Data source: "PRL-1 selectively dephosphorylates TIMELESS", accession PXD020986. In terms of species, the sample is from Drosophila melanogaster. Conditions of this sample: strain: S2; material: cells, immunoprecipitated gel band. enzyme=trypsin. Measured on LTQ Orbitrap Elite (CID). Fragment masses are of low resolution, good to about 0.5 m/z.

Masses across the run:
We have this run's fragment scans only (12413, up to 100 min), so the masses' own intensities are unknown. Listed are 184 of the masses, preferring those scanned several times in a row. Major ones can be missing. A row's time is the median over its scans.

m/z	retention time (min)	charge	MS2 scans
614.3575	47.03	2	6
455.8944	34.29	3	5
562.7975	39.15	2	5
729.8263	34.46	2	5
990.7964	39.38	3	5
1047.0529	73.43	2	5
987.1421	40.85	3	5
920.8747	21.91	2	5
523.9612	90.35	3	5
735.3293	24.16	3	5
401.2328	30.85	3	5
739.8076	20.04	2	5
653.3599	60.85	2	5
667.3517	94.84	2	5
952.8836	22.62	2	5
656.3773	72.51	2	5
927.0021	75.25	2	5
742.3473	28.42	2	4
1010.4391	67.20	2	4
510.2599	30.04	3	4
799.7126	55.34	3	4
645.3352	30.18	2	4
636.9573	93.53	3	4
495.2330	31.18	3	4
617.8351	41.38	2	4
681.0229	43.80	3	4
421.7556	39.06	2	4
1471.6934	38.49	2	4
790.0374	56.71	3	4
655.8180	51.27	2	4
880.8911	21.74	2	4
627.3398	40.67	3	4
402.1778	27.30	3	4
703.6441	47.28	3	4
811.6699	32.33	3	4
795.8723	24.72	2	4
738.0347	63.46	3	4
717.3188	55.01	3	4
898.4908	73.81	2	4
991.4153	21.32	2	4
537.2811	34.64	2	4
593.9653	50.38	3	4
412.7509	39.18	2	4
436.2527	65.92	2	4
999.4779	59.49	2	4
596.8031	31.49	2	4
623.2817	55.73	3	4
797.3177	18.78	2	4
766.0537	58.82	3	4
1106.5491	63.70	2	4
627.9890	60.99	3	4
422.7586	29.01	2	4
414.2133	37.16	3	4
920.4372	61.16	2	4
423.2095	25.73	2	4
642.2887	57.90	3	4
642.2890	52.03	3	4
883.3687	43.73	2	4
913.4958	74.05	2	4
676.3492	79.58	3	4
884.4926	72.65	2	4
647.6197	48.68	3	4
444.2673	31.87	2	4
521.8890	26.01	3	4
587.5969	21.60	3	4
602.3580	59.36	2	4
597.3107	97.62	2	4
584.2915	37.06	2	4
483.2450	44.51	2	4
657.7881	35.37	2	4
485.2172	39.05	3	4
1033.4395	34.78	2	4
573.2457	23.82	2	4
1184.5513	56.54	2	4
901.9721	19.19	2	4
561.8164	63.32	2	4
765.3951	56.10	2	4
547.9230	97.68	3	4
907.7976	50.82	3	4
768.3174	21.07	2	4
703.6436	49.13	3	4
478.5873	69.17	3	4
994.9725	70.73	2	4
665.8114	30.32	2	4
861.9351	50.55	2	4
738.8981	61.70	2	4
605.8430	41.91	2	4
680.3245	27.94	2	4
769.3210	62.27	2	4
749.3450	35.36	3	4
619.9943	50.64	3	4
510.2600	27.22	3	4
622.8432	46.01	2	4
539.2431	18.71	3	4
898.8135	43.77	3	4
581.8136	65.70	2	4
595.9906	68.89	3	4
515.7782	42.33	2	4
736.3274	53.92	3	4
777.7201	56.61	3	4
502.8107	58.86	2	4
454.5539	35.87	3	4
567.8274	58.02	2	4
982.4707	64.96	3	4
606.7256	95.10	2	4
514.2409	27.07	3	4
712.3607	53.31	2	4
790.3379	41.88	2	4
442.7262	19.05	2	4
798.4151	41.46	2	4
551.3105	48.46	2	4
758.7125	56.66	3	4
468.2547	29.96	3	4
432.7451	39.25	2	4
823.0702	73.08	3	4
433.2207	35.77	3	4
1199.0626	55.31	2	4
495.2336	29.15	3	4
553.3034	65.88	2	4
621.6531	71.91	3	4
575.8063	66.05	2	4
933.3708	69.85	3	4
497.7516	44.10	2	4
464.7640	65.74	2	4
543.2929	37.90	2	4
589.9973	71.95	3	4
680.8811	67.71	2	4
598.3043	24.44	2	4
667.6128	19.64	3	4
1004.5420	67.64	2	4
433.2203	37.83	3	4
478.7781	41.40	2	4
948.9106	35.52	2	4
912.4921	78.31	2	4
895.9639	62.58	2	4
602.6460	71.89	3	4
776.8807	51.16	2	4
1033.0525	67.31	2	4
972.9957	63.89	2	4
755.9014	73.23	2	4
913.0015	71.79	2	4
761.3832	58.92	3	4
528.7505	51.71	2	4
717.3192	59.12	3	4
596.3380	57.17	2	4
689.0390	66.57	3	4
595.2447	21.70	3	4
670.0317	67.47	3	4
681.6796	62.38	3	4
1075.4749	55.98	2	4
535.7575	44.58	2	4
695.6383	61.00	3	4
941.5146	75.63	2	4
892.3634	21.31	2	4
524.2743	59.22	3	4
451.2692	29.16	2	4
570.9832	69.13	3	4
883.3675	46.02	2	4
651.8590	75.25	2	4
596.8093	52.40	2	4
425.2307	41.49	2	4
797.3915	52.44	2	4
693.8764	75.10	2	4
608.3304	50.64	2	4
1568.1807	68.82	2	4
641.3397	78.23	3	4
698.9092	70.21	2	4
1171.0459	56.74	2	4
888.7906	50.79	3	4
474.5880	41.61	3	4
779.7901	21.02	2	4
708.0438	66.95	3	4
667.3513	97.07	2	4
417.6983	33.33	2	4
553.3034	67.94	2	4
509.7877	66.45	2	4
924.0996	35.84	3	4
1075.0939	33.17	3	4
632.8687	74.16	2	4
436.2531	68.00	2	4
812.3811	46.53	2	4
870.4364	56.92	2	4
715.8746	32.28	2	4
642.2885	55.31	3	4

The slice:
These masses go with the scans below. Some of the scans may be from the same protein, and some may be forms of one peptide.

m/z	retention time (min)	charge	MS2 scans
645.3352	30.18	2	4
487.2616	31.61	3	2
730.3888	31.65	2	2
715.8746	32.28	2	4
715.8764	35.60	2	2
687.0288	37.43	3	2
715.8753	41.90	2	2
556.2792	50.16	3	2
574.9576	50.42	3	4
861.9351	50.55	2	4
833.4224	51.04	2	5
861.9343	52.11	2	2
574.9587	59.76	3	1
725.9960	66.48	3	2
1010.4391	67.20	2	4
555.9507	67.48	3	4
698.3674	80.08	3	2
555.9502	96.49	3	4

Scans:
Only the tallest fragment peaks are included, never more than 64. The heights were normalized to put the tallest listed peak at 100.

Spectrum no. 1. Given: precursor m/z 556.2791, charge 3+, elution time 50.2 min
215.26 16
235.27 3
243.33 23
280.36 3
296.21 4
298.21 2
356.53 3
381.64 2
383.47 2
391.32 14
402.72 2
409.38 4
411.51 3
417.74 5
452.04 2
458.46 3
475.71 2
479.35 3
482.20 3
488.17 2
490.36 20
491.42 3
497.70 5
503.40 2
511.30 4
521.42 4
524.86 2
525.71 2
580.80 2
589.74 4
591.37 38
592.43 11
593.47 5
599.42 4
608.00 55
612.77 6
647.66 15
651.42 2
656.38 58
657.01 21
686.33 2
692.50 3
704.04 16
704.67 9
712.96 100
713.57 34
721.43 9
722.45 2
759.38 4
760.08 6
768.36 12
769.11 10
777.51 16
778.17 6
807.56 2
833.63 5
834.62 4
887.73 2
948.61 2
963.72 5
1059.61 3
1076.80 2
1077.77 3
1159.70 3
Peak labels: 391.32 y3 +SER, 490.36 y4 +V, 591.37 y5 +T, 704.67 y6 +L, 833.63 y7 +E, 948.61 y8 +N(deam), 1077.77 y9 +E, 608.00 y10++ +H, 656.38 y11++ +P, 712.96 y12++ +L, 777.51 y13++ +E, 243.33 b2 +LE, 356.53 b3 +L, 963.72 b8, 1076.80 b9 +L, 647.66 y11-H2O++, 704.04 y12-H2O++, 215.26 a2, 491.42 y4 isotope, 592.43 y5 isotope
Match: LELPHEN(deam)ELTVSER
P(correct): 95%
Source protein: Period circadian protein (per, P07663)

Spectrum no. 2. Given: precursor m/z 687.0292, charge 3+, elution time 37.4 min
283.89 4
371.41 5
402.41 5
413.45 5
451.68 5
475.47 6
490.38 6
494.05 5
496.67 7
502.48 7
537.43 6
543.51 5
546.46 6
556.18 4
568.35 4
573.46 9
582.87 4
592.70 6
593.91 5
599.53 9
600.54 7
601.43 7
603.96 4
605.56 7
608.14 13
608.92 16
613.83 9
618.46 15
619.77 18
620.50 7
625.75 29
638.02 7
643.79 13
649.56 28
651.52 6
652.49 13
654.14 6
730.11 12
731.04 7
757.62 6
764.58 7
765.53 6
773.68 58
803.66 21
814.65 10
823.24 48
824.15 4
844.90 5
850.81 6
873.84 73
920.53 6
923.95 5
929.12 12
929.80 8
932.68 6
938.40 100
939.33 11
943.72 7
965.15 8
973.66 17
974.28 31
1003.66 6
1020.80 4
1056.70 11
Peak labels: 490.38 y4, 618.46 y5 +Q, 803.66 y6 +K(cam), 1003.66 y8 +TV, 730.11 y12++, 773.68 y13++ +S, 823.24 y14++ +V, 873.84 y15++ +T, 938.40 y16++ +E, 973.66 y17++ +A, 649.56 y17+++, 757.62 b7, 1056.70 b10 +PSD, 929.12 y16-H2O++, 573.46 a6
Match: LAETVSRPSDTVK(cam)QEVSR
P(correct): 85%
Also possible: anything else (15%)
Source protein: Period circadian protein (per, P07663)

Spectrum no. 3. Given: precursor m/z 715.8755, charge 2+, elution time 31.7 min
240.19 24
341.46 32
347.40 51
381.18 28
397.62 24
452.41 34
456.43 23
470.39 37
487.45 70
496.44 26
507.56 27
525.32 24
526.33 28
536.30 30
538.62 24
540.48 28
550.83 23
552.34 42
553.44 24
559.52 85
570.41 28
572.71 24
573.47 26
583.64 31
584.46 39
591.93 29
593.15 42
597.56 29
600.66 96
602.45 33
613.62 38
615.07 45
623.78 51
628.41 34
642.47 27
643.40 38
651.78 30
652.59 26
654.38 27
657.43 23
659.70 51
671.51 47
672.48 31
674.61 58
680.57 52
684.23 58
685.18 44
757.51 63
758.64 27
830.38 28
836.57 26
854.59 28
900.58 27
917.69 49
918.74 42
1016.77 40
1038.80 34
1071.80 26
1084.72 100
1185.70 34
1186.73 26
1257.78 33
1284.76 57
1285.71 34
Relative to scan 2, this peptide measures about 628.33 Da lighter. The peaks in common include that scan's b7. Moved by the same mass, divided by the ion's charge: scan 2's y15++ to 559.52 (y10++ here), y17++ to 659.70 (y12++ here).
Peak labels: 347.40 y3 +TVK, 674.61 y6 +PS(fo)D, 830.38 y7 +R, 917.69 y8 +S, 1016.77 y9 +V, 559.52 y10++ +T, 659.70 y12++ +AE, 757.51 b7, 854.59 b8 +P, 1084.72 b10 +S(fo)D, 1185.70 b11 +T, 1284.76 b12 +V, 657.43 y6-NH3, 900.58 y8-NH3, 496.44 b5-H2O, 836.57 b8-H2O, 573.47 a6, 758.64 b7 isotope, 1186.73 b11 isotope, 1285.71 b12 isotope
Match: LAETVSRPS(fo)DTVK
P(correct): 85%
Also possible: anything else (15%)
Source protein: Period circadian protein (per, P07663)

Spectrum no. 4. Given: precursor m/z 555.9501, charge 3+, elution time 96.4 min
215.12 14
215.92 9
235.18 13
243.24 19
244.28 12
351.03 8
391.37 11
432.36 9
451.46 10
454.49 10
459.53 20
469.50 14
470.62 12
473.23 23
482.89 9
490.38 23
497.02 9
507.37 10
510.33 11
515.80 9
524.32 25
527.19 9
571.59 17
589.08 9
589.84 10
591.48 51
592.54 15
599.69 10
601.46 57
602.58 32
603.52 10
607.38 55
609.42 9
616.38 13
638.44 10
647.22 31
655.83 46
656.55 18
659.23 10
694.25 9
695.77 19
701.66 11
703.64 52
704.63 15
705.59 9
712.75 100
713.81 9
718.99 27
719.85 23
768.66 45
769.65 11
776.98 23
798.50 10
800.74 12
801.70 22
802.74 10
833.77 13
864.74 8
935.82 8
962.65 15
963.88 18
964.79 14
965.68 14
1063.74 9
Relative to scan 1, the neutral mass is about 0.99 Da lighter. Recurring here: that scan's b2, y3, y4, y5 and y12++.
Peak labels: 391.37 y3 +SER, 490.38 y4 +V, 591.48 y5 +T, 607.38 y10++, 655.83 y11++ +P, 712.75 y12++ +L, 776.98 y13++ +E, 243.24 b2 +LE, 962.65 b8, 589.08 b10++ +LT, 638.44 b11++ +V, 703.64 y12-H2O++, 592.54 y5 isotope
Match: LELPHENELTVSER
P(correct): 99%
Source protein: Period circadian protein (per, P07663)

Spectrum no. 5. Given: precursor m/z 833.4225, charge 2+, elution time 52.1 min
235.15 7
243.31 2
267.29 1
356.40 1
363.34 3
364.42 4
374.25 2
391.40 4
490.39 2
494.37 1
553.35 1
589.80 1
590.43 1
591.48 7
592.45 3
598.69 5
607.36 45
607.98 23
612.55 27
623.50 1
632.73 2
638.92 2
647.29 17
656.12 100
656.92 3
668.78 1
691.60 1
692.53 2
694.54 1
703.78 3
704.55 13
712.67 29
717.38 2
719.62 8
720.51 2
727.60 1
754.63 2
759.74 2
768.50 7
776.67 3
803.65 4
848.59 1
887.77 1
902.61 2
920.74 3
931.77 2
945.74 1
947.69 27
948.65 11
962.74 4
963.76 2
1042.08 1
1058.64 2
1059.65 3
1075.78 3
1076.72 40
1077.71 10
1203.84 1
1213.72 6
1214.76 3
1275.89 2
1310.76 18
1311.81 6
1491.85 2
Same neutral mass as scan 4, in a different charge state, but 44 min earlier. The peaks in common include scan 4's b8, y3, y4, y5, y10++, y11++ and y12++.
Peak labels: 391.40 y3 +SER, 490.39 y4 +V, 591.48 y5 +T, 704.55 y6 +L, 947.69 y8 +NE, 1076.72 y9 +E, 1213.72 y10 +H, 607.36 y10++, 1310.76 y11 +P, 656.12 y11++, 712.67 y12++ +L, 356.40 b3 +LEL, 719.62 b6 +PHE, 962.74 b8 +NE, 1075.78 b9 +L, 1275.89 b11 +TV, 1491.85 b13 +SE, 1059.65 y9-NH3, 647.29 y11-H2O++, 592.45 y5 isotope, 720.51 b6 isotope, 948.65 y8 isotope, 963.76 b8 isotope, 1077.71 y9 isotope, 1214.76 y10 isotope, 1311.81 y11 isotope
Match: LELPHENELTVSER
P(correct): 99%
Source protein: Period circadian protein (per, P07663)

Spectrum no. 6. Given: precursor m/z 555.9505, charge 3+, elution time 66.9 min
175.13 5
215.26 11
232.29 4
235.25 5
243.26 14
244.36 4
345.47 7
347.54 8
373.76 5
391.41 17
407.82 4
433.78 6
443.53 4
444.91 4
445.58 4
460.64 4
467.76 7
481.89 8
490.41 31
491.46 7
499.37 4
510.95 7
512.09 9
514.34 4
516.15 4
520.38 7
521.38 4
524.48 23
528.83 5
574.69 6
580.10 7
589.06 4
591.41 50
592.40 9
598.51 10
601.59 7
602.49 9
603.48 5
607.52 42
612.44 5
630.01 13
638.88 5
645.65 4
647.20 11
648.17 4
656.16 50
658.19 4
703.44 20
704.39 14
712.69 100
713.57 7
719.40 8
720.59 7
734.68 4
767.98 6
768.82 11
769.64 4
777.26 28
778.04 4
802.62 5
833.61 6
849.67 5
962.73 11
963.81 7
Same neutral mass as scan 5, in a different charge state, but 15 min later. Recurring here: scan 5's b6, b8, y3, y4, y5, y10++, y11++ and y12++.
Peak labels: 175.13 y1 +R, 391.41 y3 +SE, 490.41 y4 +V, 591.41 y5 +T, 607.52 y10++, 656.16 y11++ +P, 712.69 y12++ +L, 777.26 y13++ +E, 243.26 b2 +LE, 719.40 b6, 962.73 b8 +NE, 481.89 b8++, 589.06 b10++ +LT, 598.51 y10-H2O++, 647.20 y11-H2O++, 703.44 y12-H2O++, 215.26 a2, 491.46 y4 isotope, 592.40 y5 isotope, 963.81 b8 isotope
Match: LELPHENELTVSER
P(correct): 99%
Source protein: Period circadian protein (per, P07663)

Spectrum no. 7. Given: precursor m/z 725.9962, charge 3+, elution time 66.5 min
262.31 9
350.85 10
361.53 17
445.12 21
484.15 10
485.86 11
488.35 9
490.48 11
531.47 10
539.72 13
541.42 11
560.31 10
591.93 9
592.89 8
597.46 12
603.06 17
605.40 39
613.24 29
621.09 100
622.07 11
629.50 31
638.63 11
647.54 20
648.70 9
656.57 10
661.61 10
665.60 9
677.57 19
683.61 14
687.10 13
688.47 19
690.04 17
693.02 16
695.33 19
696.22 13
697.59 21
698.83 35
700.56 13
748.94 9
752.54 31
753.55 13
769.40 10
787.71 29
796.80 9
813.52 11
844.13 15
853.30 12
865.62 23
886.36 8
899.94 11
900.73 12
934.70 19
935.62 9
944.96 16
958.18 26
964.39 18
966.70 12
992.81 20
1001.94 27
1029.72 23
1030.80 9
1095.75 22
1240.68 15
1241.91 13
Peak labels: 262.31 y2 +SR, 361.53 y3 +V, 490.48 y4 +E, 605.40 y5 +D, 752.54 y6 +M(ox), 865.62 y7 +L, 966.70 y8 +T, 484.15 y8++, 1095.75 y9 +E, 629.50 b5, 700.56 b6 +A, 350.85 b6++, 787.71 b7 +S, 934.70 b8 +F, 541.42 b9++ +M(ox), 656.57 b11++ +ET, 844.13 b14++ +LM(ox)D, 958.18 b16++ +EV, 683.61 b6-NH3, 992.81 b17-H2O++, 753.55 y6 isotope, 935.62 b8 isotope
Match: RC(cam)QALASFM(ox)ETLM(ox)DEVSR
P(correct): 99%
Source protein: Period circadian protein (per, P07663)

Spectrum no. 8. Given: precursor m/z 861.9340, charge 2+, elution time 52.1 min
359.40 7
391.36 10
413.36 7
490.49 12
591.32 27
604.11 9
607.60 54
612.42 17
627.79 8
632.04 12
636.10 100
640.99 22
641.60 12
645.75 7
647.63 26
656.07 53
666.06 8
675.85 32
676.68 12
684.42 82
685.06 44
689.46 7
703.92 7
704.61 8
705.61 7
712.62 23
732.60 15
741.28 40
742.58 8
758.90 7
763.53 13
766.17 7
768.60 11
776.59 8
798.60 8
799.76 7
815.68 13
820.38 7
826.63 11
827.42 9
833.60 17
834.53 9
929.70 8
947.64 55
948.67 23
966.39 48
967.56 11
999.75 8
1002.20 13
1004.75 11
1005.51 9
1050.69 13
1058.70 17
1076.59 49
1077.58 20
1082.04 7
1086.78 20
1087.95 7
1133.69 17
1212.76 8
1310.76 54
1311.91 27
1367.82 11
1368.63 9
Peak labels: 391.36 y3 +SER, 490.49 y4 +V, 591.32 y5 +T, 704.61 y6 +L, 833.60 y7 +E, 947.64 y8 +N, 1076.59 y9 +E, 607.60 y10++ +H, 1310.76 y11 +P, 656.07 y11++, 712.62 y12++ +L, 413.36 b3 +(cam)-LEL, 647.63 b5 +PH, 776.59 b6 +E, 929.70 y8-H2O, 1058.70 y9-H2O, 834.53 y7 isotope, 948.67 y8 isotope, 1077.58 y9 isotope, 1311.91 y11 isotope
Match: (cam)-LELPHENELTVSER
P(correct): 45%
Also possible: LE(cam)LPHENELTVSER (15%); LELPH(cam)ENELTVSER (10%); anything else (30%)
The site of the modification is ambiguous.
Source protein: Period circadian protein (per, P07663), if the peptide is right

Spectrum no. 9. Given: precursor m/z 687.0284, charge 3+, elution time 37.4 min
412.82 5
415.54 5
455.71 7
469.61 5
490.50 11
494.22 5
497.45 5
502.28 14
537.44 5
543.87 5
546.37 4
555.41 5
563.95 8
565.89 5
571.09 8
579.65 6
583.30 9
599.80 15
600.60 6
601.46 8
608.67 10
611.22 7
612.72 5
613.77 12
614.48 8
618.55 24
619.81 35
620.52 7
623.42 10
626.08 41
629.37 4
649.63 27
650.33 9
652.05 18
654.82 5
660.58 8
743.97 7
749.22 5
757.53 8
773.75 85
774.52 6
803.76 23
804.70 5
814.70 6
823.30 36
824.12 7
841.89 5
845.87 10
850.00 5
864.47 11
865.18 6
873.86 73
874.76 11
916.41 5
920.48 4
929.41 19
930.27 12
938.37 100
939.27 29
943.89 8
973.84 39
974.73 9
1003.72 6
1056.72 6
The same precursor as scan 2 and at about the same time. Shared peaks include that scan's y6, y8, y13++, y14++, y15++, y16++, y17++ and y17+++.
Peak labels: 490.50 y4, 618.55 y5 +Q, 803.76 y6 +K(cam), 1003.72 y8 +TV, 652.05 y11++ +PSD, 773.75 y13++ +SR, 823.30 y14++ +V, 873.86 y15++ +T, 938.37 y16++ +E, 626.08 y16+++, 973.84 y17++ +A, 649.63 y17+++, 415.54 b4, 757.53 b7 +VSR, 1056.72 b10 +PSD, 579.65 b11++ +T, 804.70 y6 isotope
Match: LAETVSRPSDTVK(cam)QEVSR
P(correct): 85%
Also possible: anything else (15%)
Source protein: Period circadian protein (per, P07663)

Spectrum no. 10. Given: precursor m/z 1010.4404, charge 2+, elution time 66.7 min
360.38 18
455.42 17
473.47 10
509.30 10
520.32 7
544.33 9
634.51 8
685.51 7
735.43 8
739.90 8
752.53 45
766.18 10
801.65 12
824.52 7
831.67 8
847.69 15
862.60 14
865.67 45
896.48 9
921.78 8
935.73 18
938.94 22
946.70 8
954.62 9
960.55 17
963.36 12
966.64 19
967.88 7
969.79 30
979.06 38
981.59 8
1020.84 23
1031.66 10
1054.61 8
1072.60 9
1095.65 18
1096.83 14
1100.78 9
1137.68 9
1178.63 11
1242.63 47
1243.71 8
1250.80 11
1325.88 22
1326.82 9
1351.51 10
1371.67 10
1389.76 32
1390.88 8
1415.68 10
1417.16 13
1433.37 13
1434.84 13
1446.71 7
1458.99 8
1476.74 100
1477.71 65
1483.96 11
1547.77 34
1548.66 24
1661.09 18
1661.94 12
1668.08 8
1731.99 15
Relative to scan 7, this peptide measures about 156.10 Da lighter. Shared peaks include that scan's y6, y7, y8 and y9. Shifted by that mass: scan 7's b5 to 473.47 (b4 here), b6 to 544.33 (b5 here).
Peak labels: 752.53 y6, 865.67 y7 +L, 966.64 y8 +T, 1095.65 y9 +E, 1242.63 y10 +M(ox), 1389.76 y11 +F, 1476.74 y12 +S, 1547.77 y13 +A, 1661.09 y14 +L, 1731.99 y15 +A, 360.38 b3 +C(cam)QA, 473.47 b4 +L, 544.33 b5 +A, 1054.61 b9, 1415.68 b12 +TLM(ox), 735.43 y6-NH3, 1371.67 y11-H2O, 1458.99 y12-H2O, 921.78 y16-H2O++, 455.42 b4-H2O, 1137.68 b10-H2O, 1250.80 b11-H2O, 1096.83 y9 isotope, 1243.71 y10 isotope, 1390.88 y11 isotope, 1477.71 y12 isotope, 1548.66 y13 isotope, 1661.94 y14 isotope
Match: C(cam)QALASFM(ox)ETLM(ox)DEVSR
P(correct): 99%
Source protein: Period circadian protein (per, P07663)

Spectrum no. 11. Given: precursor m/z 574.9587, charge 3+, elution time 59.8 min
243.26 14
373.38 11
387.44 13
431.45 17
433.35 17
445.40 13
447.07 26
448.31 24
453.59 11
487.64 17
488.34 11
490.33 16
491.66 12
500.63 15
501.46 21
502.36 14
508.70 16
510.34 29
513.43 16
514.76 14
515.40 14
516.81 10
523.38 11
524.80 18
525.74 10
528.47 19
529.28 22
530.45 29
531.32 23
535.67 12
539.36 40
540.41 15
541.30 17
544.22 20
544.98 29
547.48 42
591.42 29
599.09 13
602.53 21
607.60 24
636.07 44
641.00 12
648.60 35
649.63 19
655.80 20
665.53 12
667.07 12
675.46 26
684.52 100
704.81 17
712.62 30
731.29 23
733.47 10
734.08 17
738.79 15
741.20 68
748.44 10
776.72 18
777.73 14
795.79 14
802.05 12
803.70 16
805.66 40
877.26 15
Peak labels: 490.33 y4, 591.42 y5 +T, 636.07 y10++, 684.52 y11++ +P, 741.20 y12++ +L, 805.66 y13++ +E, 243.26 b2 +LE, 510.34 b8++, 667.07 b11++ +LTV
Match: LELPH(cam)ENELTVSER
P(correct): 40%
Also possible: LELPHE(cam)NELTVSER (20%); LELPHENE(cam)LTVSER (10%); anything else (30%)
The site of the modification is ambiguous.
Source protein: Period circadian protein (per, P07663), if the peptide is right

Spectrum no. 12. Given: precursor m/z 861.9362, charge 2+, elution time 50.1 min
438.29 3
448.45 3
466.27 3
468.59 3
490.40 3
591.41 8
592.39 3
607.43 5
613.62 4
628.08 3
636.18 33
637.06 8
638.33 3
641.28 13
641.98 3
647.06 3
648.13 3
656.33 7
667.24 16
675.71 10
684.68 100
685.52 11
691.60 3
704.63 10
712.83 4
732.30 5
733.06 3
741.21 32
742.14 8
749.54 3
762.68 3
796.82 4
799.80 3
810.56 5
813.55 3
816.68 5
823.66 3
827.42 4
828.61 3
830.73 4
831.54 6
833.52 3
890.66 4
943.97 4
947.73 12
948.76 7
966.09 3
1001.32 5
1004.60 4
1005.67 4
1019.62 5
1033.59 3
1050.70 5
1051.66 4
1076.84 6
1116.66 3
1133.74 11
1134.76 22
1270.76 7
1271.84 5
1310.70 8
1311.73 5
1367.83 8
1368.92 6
Peak labels: 490.40 y4, 591.41 y5 +T, 704.63 y6 +L, 890.66 y7 +E(cam), 1004.60 y8 +N, 1133.74 y9 +E, 1270.76 y10 +H, 636.18 y10++, 1367.83 y11 +P, 684.68 y11++, 741.21 y12++ +L, 833.52 b7, 1019.62 b8 +E(cam), 667.24 b11++ +LTV, 1116.66 y9-NH3, 675.71 y11-H2O++, 691.60 a6, 592.39 y5 isotope, 1271.84 y10 isotope, 1368.92 y11 isotope
Match: LELPHENE(cam)LTVSER
P(correct): 25%
Also possible: LELPH(cam)ENELTVSER (25%); LELPHE(cam)NELTVSER (20%); anything else (30%)
The site of the modification is ambiguous.
Source protein: Period circadian protein (per, P07663), if the peptide is right

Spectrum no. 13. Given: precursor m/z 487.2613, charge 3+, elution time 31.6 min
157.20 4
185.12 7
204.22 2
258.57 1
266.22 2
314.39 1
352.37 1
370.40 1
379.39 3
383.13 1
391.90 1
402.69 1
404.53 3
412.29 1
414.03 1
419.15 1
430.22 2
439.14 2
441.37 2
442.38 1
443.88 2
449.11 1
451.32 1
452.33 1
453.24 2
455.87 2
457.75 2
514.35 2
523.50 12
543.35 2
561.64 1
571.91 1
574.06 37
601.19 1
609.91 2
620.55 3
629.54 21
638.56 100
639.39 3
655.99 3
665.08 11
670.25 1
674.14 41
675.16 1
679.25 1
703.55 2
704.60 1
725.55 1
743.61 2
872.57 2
Peak labels: no ion series assigned
Match: no peptide assigned

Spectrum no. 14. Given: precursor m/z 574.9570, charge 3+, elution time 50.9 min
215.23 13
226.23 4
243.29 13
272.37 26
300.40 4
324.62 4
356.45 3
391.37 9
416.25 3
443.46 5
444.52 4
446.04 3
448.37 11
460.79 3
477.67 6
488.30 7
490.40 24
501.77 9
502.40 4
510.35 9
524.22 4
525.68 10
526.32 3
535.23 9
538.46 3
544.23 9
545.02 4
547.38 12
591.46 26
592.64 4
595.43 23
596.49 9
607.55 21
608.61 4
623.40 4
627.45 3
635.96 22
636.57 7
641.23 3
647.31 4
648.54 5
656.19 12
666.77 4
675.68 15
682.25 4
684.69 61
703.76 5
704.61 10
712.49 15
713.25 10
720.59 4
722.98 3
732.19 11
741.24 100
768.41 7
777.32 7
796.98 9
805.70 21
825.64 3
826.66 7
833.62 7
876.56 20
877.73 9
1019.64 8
Compared with scan 5, the neutral mass is about 57.02 Da heavier. Recurring here: scan 5's b3, y3, y4, y5 and y6. Shifted by that mass, divided by the ion's charge: that scan's b8 to 1019.64, y10++ to 635.96, y11++ to 684.69, y12++ to 741.24.
Peak labels: 391.37 y3 +SER, 490.40 y4 +V, 591.46 y5 +T, 704.61 y6 +L, 833.62 y7 +E, 635.96 y10++ +H(cam)EN, 684.69 y11++ +P, 741.24 y12++ +L, 805.70 y13++ +E, 243.29 b2 +LE, 356.45 b3 +L, 446.04 b7++, 1019.64 b8 +E, 510.35 b8++, 675.68 y11-H2O++, 732.19 y12-H2O++, 215.23 a2, 592.64 y5 isotope
Match: LELPH(cam)ENELTVSER
P(correct): 60%
Also possible: LELPHENE(cam)LTVSER (5%); LELPHE(cam)NELTVSER (5%); anything else (30%)
The site of the modification is ambiguous.
Source protein: Period circadian protein (per, P07663), if the peptide is right

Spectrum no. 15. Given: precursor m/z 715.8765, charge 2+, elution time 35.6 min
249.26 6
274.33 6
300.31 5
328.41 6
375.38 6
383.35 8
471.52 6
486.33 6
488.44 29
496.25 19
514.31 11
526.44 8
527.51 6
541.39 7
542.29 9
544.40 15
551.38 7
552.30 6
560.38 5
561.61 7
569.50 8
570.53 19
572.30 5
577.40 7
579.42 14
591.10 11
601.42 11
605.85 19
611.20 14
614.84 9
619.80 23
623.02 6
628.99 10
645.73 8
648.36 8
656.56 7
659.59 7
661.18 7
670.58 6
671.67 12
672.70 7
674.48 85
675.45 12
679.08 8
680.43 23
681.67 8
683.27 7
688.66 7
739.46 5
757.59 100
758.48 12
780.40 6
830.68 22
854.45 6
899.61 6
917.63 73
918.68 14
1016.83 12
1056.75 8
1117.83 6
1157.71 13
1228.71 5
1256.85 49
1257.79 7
Peak labels: no ion series assigned
Match: none found

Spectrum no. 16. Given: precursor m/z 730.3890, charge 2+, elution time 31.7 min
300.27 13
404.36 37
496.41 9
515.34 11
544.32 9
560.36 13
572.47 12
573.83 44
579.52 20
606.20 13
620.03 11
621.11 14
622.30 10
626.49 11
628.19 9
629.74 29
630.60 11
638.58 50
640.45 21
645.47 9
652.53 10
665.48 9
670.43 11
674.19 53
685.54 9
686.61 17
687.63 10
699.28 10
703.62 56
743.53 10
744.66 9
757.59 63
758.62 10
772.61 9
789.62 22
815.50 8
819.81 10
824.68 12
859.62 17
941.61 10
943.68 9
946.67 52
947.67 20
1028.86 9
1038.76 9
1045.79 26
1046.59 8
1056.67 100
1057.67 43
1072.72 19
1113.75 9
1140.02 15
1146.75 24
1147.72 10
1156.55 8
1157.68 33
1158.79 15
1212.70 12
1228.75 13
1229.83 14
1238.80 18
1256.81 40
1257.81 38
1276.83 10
Peak labels: no ion series assigned
Match: unidentified

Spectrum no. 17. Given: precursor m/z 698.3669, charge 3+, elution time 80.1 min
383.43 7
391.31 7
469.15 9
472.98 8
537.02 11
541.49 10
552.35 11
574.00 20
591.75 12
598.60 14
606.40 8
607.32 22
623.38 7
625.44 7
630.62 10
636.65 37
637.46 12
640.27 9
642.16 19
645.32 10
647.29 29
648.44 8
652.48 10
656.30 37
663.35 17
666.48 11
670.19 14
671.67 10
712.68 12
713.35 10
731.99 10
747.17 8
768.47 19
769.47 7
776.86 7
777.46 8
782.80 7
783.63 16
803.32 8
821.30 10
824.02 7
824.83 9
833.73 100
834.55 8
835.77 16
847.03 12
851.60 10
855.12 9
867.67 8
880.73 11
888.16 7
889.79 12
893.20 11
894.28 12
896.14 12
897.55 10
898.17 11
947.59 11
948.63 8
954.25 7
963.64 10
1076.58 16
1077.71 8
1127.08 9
Against scan 5, the neutral mass is about 427.25 Da heavier. Recurring here: that scan's y3, y8, y9, y10++, y11++ and y12++. Shifted by that mass: scan 5's b3 to 783.63 (b7 here).
Peak labels: 391.31 y3 +SER, 947.59 y8, 1076.58 y9 +E, 607.32 y10++ +H, 656.30 y11++ +P, 712.68 y12++ +L, 776.86 y13++ +E, 897.55 y15++ +KL, 954.25 y16++ +L, 636.65 y16+++, 541.49 b5, 783.63 b7 +EL, 880.73 b8 +P, 574.00 b10++ +HE, 652.48 b6-H2O, 833.73 y7 or y14++, 948.63 y8 isotope, 1077.71 y9 isotope
Match: ADLKLELPHENELTVSER
P(correct): 99%
Source protein: Period circadian protein (per, P07663)

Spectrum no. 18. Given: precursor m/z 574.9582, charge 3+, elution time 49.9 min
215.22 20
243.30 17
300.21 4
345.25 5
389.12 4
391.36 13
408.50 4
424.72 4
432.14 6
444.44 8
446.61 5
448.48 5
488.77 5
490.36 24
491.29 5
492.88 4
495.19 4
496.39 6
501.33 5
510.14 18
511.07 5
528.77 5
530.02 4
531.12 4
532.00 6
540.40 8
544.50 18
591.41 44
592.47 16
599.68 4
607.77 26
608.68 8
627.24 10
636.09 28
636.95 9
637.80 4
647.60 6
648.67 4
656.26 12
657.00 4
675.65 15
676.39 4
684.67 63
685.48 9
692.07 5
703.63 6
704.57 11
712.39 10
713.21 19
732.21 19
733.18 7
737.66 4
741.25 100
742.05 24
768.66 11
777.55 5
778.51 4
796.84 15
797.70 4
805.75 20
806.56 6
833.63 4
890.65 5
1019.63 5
Relative to scan 5, the neutral mass is about 57.02 Da heavier. The peaks in common include scan 5's y3, y4, y5 and y6. Moved by the same mass, divided by the ion's charge: scan 5's b8 to 1019.63, y10++ to 636.09, y11++ to 684.67, y12++ to 741.25.
Peak labels: 391.36 y3 +SER, 490.36 y4 +V, 591.41 y5 +T, 704.57 y6 +L, 833.63 y7 +E, 636.09 y10++ +H(cam)EN, 684.67 y11++ +P, 741.25 y12++ +L, 805.75 y13++ +E, 243.30 b2 +LE, 647.60 b5 +LPH(cam), 890.65 b7 +EN, 1019.63 b8 +E, 675.65 y11-H2O++, 732.21 y12-H2O++, 215.22 a2, 491.29 y4 isotope, 592.47 y5 isotope
Match: LELPH(cam)ENELTVSER
P(correct): 50%
Also possible: LELPHE(cam)NELTVSER (10%); LELPHENE(cam)LTVSER (10%); anything else (30%)
The site of the modification is ambiguous.
Source protein: Period circadian protein (per, P07663), if the peptide is right

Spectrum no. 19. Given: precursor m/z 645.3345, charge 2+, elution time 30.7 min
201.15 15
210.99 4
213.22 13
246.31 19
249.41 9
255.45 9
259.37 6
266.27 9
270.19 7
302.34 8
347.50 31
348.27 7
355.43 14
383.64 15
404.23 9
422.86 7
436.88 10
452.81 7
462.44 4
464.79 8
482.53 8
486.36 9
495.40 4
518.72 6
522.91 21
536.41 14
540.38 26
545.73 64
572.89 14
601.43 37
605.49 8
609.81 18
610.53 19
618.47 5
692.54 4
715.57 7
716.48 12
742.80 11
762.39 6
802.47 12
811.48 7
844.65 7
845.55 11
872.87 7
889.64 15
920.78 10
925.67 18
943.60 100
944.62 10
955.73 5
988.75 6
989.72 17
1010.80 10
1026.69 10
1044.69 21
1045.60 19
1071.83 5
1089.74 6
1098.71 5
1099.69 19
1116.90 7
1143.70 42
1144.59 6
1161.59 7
Relative to scan 3, the neutral mass is about 141.08 Da lighter. Recurring here: that scan's y3. Shifted by that mass: that scan's b10 to 943.60 (b9 here), b11 to 1044.69 (b10 here), b12 to 1143.70 (b11 here).
Peak labels: 246.31 y2 +VK, 347.50 y3 +T, 462.44 y4 +D, 802.47 y7 +RPS, 889.64 y8 +S, 988.75 y9 +V, 1089.74 y10 +T, 545.73 y10++, 201.15 b2 +AE, 302.34 b3 +T, 943.60 b9, 1044.69 b10 +T, 522.91 b10++, 1143.70 b11 +V, 1071.83 y10-H2O, 811.48 b8-NH3, 925.67 b9-H2O, 1026.69 b10-H2O, 944.62 b9 isotope, 1144.59 b11 isotope
Match: AETVSRPSDTVK
P(correct): 99%
Source protein: Period circadian protein (per, P07663)

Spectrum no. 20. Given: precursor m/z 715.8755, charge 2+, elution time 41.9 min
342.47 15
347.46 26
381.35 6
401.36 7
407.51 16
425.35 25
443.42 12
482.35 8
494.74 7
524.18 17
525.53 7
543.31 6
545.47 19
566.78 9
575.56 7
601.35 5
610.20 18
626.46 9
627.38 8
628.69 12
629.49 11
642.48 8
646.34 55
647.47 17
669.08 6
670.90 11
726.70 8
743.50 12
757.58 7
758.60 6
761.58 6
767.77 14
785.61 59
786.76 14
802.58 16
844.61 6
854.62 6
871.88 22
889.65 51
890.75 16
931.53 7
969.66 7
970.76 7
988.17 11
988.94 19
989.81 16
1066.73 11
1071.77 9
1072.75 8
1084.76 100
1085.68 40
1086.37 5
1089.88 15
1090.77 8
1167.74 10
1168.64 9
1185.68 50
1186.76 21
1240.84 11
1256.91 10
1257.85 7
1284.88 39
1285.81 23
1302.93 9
The same precursor as scan 3, but 10 min later. A modification may sit on another residue here, which would move the fragments between the two sites. Recurring here: that scan's b10, b11, b12 and y3.
Peak labels: 347.46 y3 +TVK, 646.34 y6 +PSD, 802.58 y7 +R, 889.65 y8 +S, 988.94 y9 +V, 1089.88 y10 +T, 545.47 y10++, 610.20 y11++ +E, 342.47 b3 +(fo)-LAE, 443.42 b4 +T, 785.61 b7 +VSR, 969.66 b9 +PS, 1084.76 b10 +D, 1185.68 b11 +T, 1284.88 b12 +V, 1071.77 y10-H2O, 425.35 b4-H2O, 525.53 b5-NH3, 767.77 b7-H2O, 1066.73 b10-H2O, 1167.74 b11-H2O, 757.58 a7, 854.62 a8, 1256.91 a12, 647.47 y6 isotope, 786.76 b7 isotope, 890.75 y8 isotope, 1085.68 b10 isotope, 1090.77 y10 isotope, 1168.64 b11-H2O isotope, 1186.76 b11 isotope, 1285.81 b12 isotope
Match: (fo)-LAETVSRPSDTVK
P(correct): 90%
Source protein: Period circadian protein (per, P07663)

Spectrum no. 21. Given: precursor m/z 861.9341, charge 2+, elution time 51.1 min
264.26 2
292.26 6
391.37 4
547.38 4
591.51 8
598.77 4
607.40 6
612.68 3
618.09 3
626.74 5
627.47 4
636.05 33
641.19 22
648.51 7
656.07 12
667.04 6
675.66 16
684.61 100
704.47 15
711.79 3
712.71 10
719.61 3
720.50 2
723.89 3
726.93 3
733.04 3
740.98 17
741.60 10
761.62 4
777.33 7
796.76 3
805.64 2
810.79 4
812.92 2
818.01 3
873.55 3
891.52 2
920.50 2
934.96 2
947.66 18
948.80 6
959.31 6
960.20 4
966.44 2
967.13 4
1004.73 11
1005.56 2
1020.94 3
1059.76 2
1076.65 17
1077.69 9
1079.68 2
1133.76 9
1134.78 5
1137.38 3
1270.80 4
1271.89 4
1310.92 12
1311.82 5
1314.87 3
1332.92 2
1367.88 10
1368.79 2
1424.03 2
Peak labels: 391.37 y3 +SER, 591.51 y5 +TV, 704.47 y6 +L, 947.66 y8 +NE, 1076.65 y9 +E, 1270.80 y10 +H(cam), 636.05 y10++, 1367.88 y11 +P, 684.61 y11++, 740.98 y12++ +L, 805.64 y13++ +E, 1332.92 b11, 1059.76 y9-NH3, 675.66 y11-H2O++, 873.55 b7-NH3, 1314.87 b11-H2O, 948.80 y8 isotope, 1077.69 y9 isotope, 1271.89 y10 isotope, 1368.79 y11 isotope
Match: LELPH(cam)ENELTVSER
P(correct): 45%
Also possible: LELPHENE(cam)LTVSER (15%); LELPHE(cam)NELTVSER (5%); anything else (35%)
The site of the modification is ambiguous.
Source protein: Period circadian protein (per, P07663), if the peptide is right

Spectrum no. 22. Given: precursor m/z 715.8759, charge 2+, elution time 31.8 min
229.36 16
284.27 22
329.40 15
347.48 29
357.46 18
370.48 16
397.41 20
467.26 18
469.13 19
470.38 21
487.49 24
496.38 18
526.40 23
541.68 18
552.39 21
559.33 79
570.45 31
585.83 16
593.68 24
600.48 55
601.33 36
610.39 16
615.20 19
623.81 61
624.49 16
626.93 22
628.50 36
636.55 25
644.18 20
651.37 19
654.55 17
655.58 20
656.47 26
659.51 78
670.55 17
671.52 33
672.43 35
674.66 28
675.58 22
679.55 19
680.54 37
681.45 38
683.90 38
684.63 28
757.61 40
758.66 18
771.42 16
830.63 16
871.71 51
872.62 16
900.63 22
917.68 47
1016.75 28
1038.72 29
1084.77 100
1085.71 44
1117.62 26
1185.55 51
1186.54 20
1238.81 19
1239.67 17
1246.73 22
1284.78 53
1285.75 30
The same precursor as scan 3 and at about the same time. Shared peaks include scan 3's b11, b12, y3, y6, y7, y8, y9 and y12++.
Peak labels: 347.48 y3 +TVK, 674.66 y6 +PS(fo)D, 830.63 y7 +R, 917.68 y8 +S, 1016.75 y9 +V, 1117.62 y10 +T, 1246.73 y11 +E, 623.81 y11++, 659.51 y12++ +A, 757.61 b7, 1084.77 b10 +PS(fo)D, 1185.55 b11 +T, 593.68 b11++, 1284.78 b12 +V, 229.36 y2-NH3, 656.47 y6-H2O, 900.63 y8-NH3, 397.41 b4-H2O, 496.38 b5-H2O, 758.66 b7 isotope, 1085.71 b10 isotope, 1186.54 b11 isotope, 1285.75 b12 isotope
Match: LAETVSRPS(fo)DTVK
P(correct): 85%
Also possible: anything else (15%)
Source protein: Period circadian protein (per, P07663)

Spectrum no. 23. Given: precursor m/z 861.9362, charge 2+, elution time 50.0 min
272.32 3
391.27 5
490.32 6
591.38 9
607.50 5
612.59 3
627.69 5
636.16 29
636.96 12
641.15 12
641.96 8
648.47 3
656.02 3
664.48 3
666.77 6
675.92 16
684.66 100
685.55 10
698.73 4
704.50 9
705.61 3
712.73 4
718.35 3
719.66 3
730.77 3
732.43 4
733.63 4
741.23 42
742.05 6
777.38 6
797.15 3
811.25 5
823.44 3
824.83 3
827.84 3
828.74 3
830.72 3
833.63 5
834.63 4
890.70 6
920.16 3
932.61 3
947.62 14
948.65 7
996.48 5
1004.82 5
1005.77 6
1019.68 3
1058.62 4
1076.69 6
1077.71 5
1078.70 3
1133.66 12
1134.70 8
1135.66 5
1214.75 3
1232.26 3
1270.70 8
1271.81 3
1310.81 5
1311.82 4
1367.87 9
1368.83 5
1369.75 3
Relative to scan 5, this peptide measures about 57.03 Da heavier. The peaks in common include that scan's y3, y4, y5, y6, y8 and y9. Shifted by that mass, divided by the ion's charge: scan 5's b8 to 1019.68, y10 to 1270.70, y10++ to 636.16, y11 to 1367.87, y11++ to 684.66.
Peak labels: 391.27 y3 +SER, 490.32 y4 +V, 591.38 y5 +T, 704.50 y6 +L, 833.63 y7 +E, 947.62 y8 +N, 1076.69 y9 +E, 1270.70 y10 +H(cam), 636.16 y10++, 1367.87 y11 +P, 684.66 y11++, 741.23 y12++ +L, 1019.68 b8, 1058.62 y9-H2O, 705.61 y6 isotope, 948.65 y8 isotope, 1077.71 y9 isotope, 1271.81 y10 isotope, 1368.83 y11 isotope
Match: LELPH(cam)ENELTVSER
P(correct): 50%
Also possible: LELPHE(cam)NELTVSER (15%); LELPHENE(cam)LTVSER (5%); anything else (30%)
The site of the modification is ambiguous.
Source protein: Period circadian protein (per, P07663), if the peptide is right

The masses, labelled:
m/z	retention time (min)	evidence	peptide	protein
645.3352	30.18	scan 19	AETVSRPSDTVK	per
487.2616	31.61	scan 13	unknown	-
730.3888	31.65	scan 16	unknown	-
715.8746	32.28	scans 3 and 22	LAETVSRPS(fo)DTVK	per
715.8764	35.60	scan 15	unknown	-
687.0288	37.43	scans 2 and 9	LAETVSRPSDTVK(cam)QEVSR	per
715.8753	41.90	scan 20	(fo)-LAETVSRPSDTVK	per
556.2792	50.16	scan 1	LELPHEN(deam)ELTVSER	per
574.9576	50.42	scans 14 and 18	LELPH(cam)ENELTVSER (uncertain)	per, if the peptide is right
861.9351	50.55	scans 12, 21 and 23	LELPH(cam)ENELTVSER (uncertain)	per, if the peptide is right
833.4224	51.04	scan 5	LELPHENELTVSER	per
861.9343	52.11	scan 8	(cam)-LELPHENELTVSER (only a guess)	per, if the peptide is right
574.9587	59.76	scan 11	LELPH(cam)ENELTVSER (only a guess)	per, if the peptide is right
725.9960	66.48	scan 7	RC(cam)QALASFM(ox)ETLM(ox)DEVSR	per
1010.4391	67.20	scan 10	C(cam)QALASFM(ox)ETLM(ox)DEVSR	per
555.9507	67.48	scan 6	LELPHENELTVSER	per
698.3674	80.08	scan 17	ADLKLELPHENELTVSER	per
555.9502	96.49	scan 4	LELPHENELTVSER	per

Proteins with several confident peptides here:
- Scans 1, 2, 3, 4, 5, 6, 7, 9, 10, 17, 19, 20 and 22: 7 peptides of Period circadian protein (per, P07663). These scans cover residues 534-587 of its 1224 residues. Scans 8, 11, 12, 14, 18, 21 and 23 may belong here too.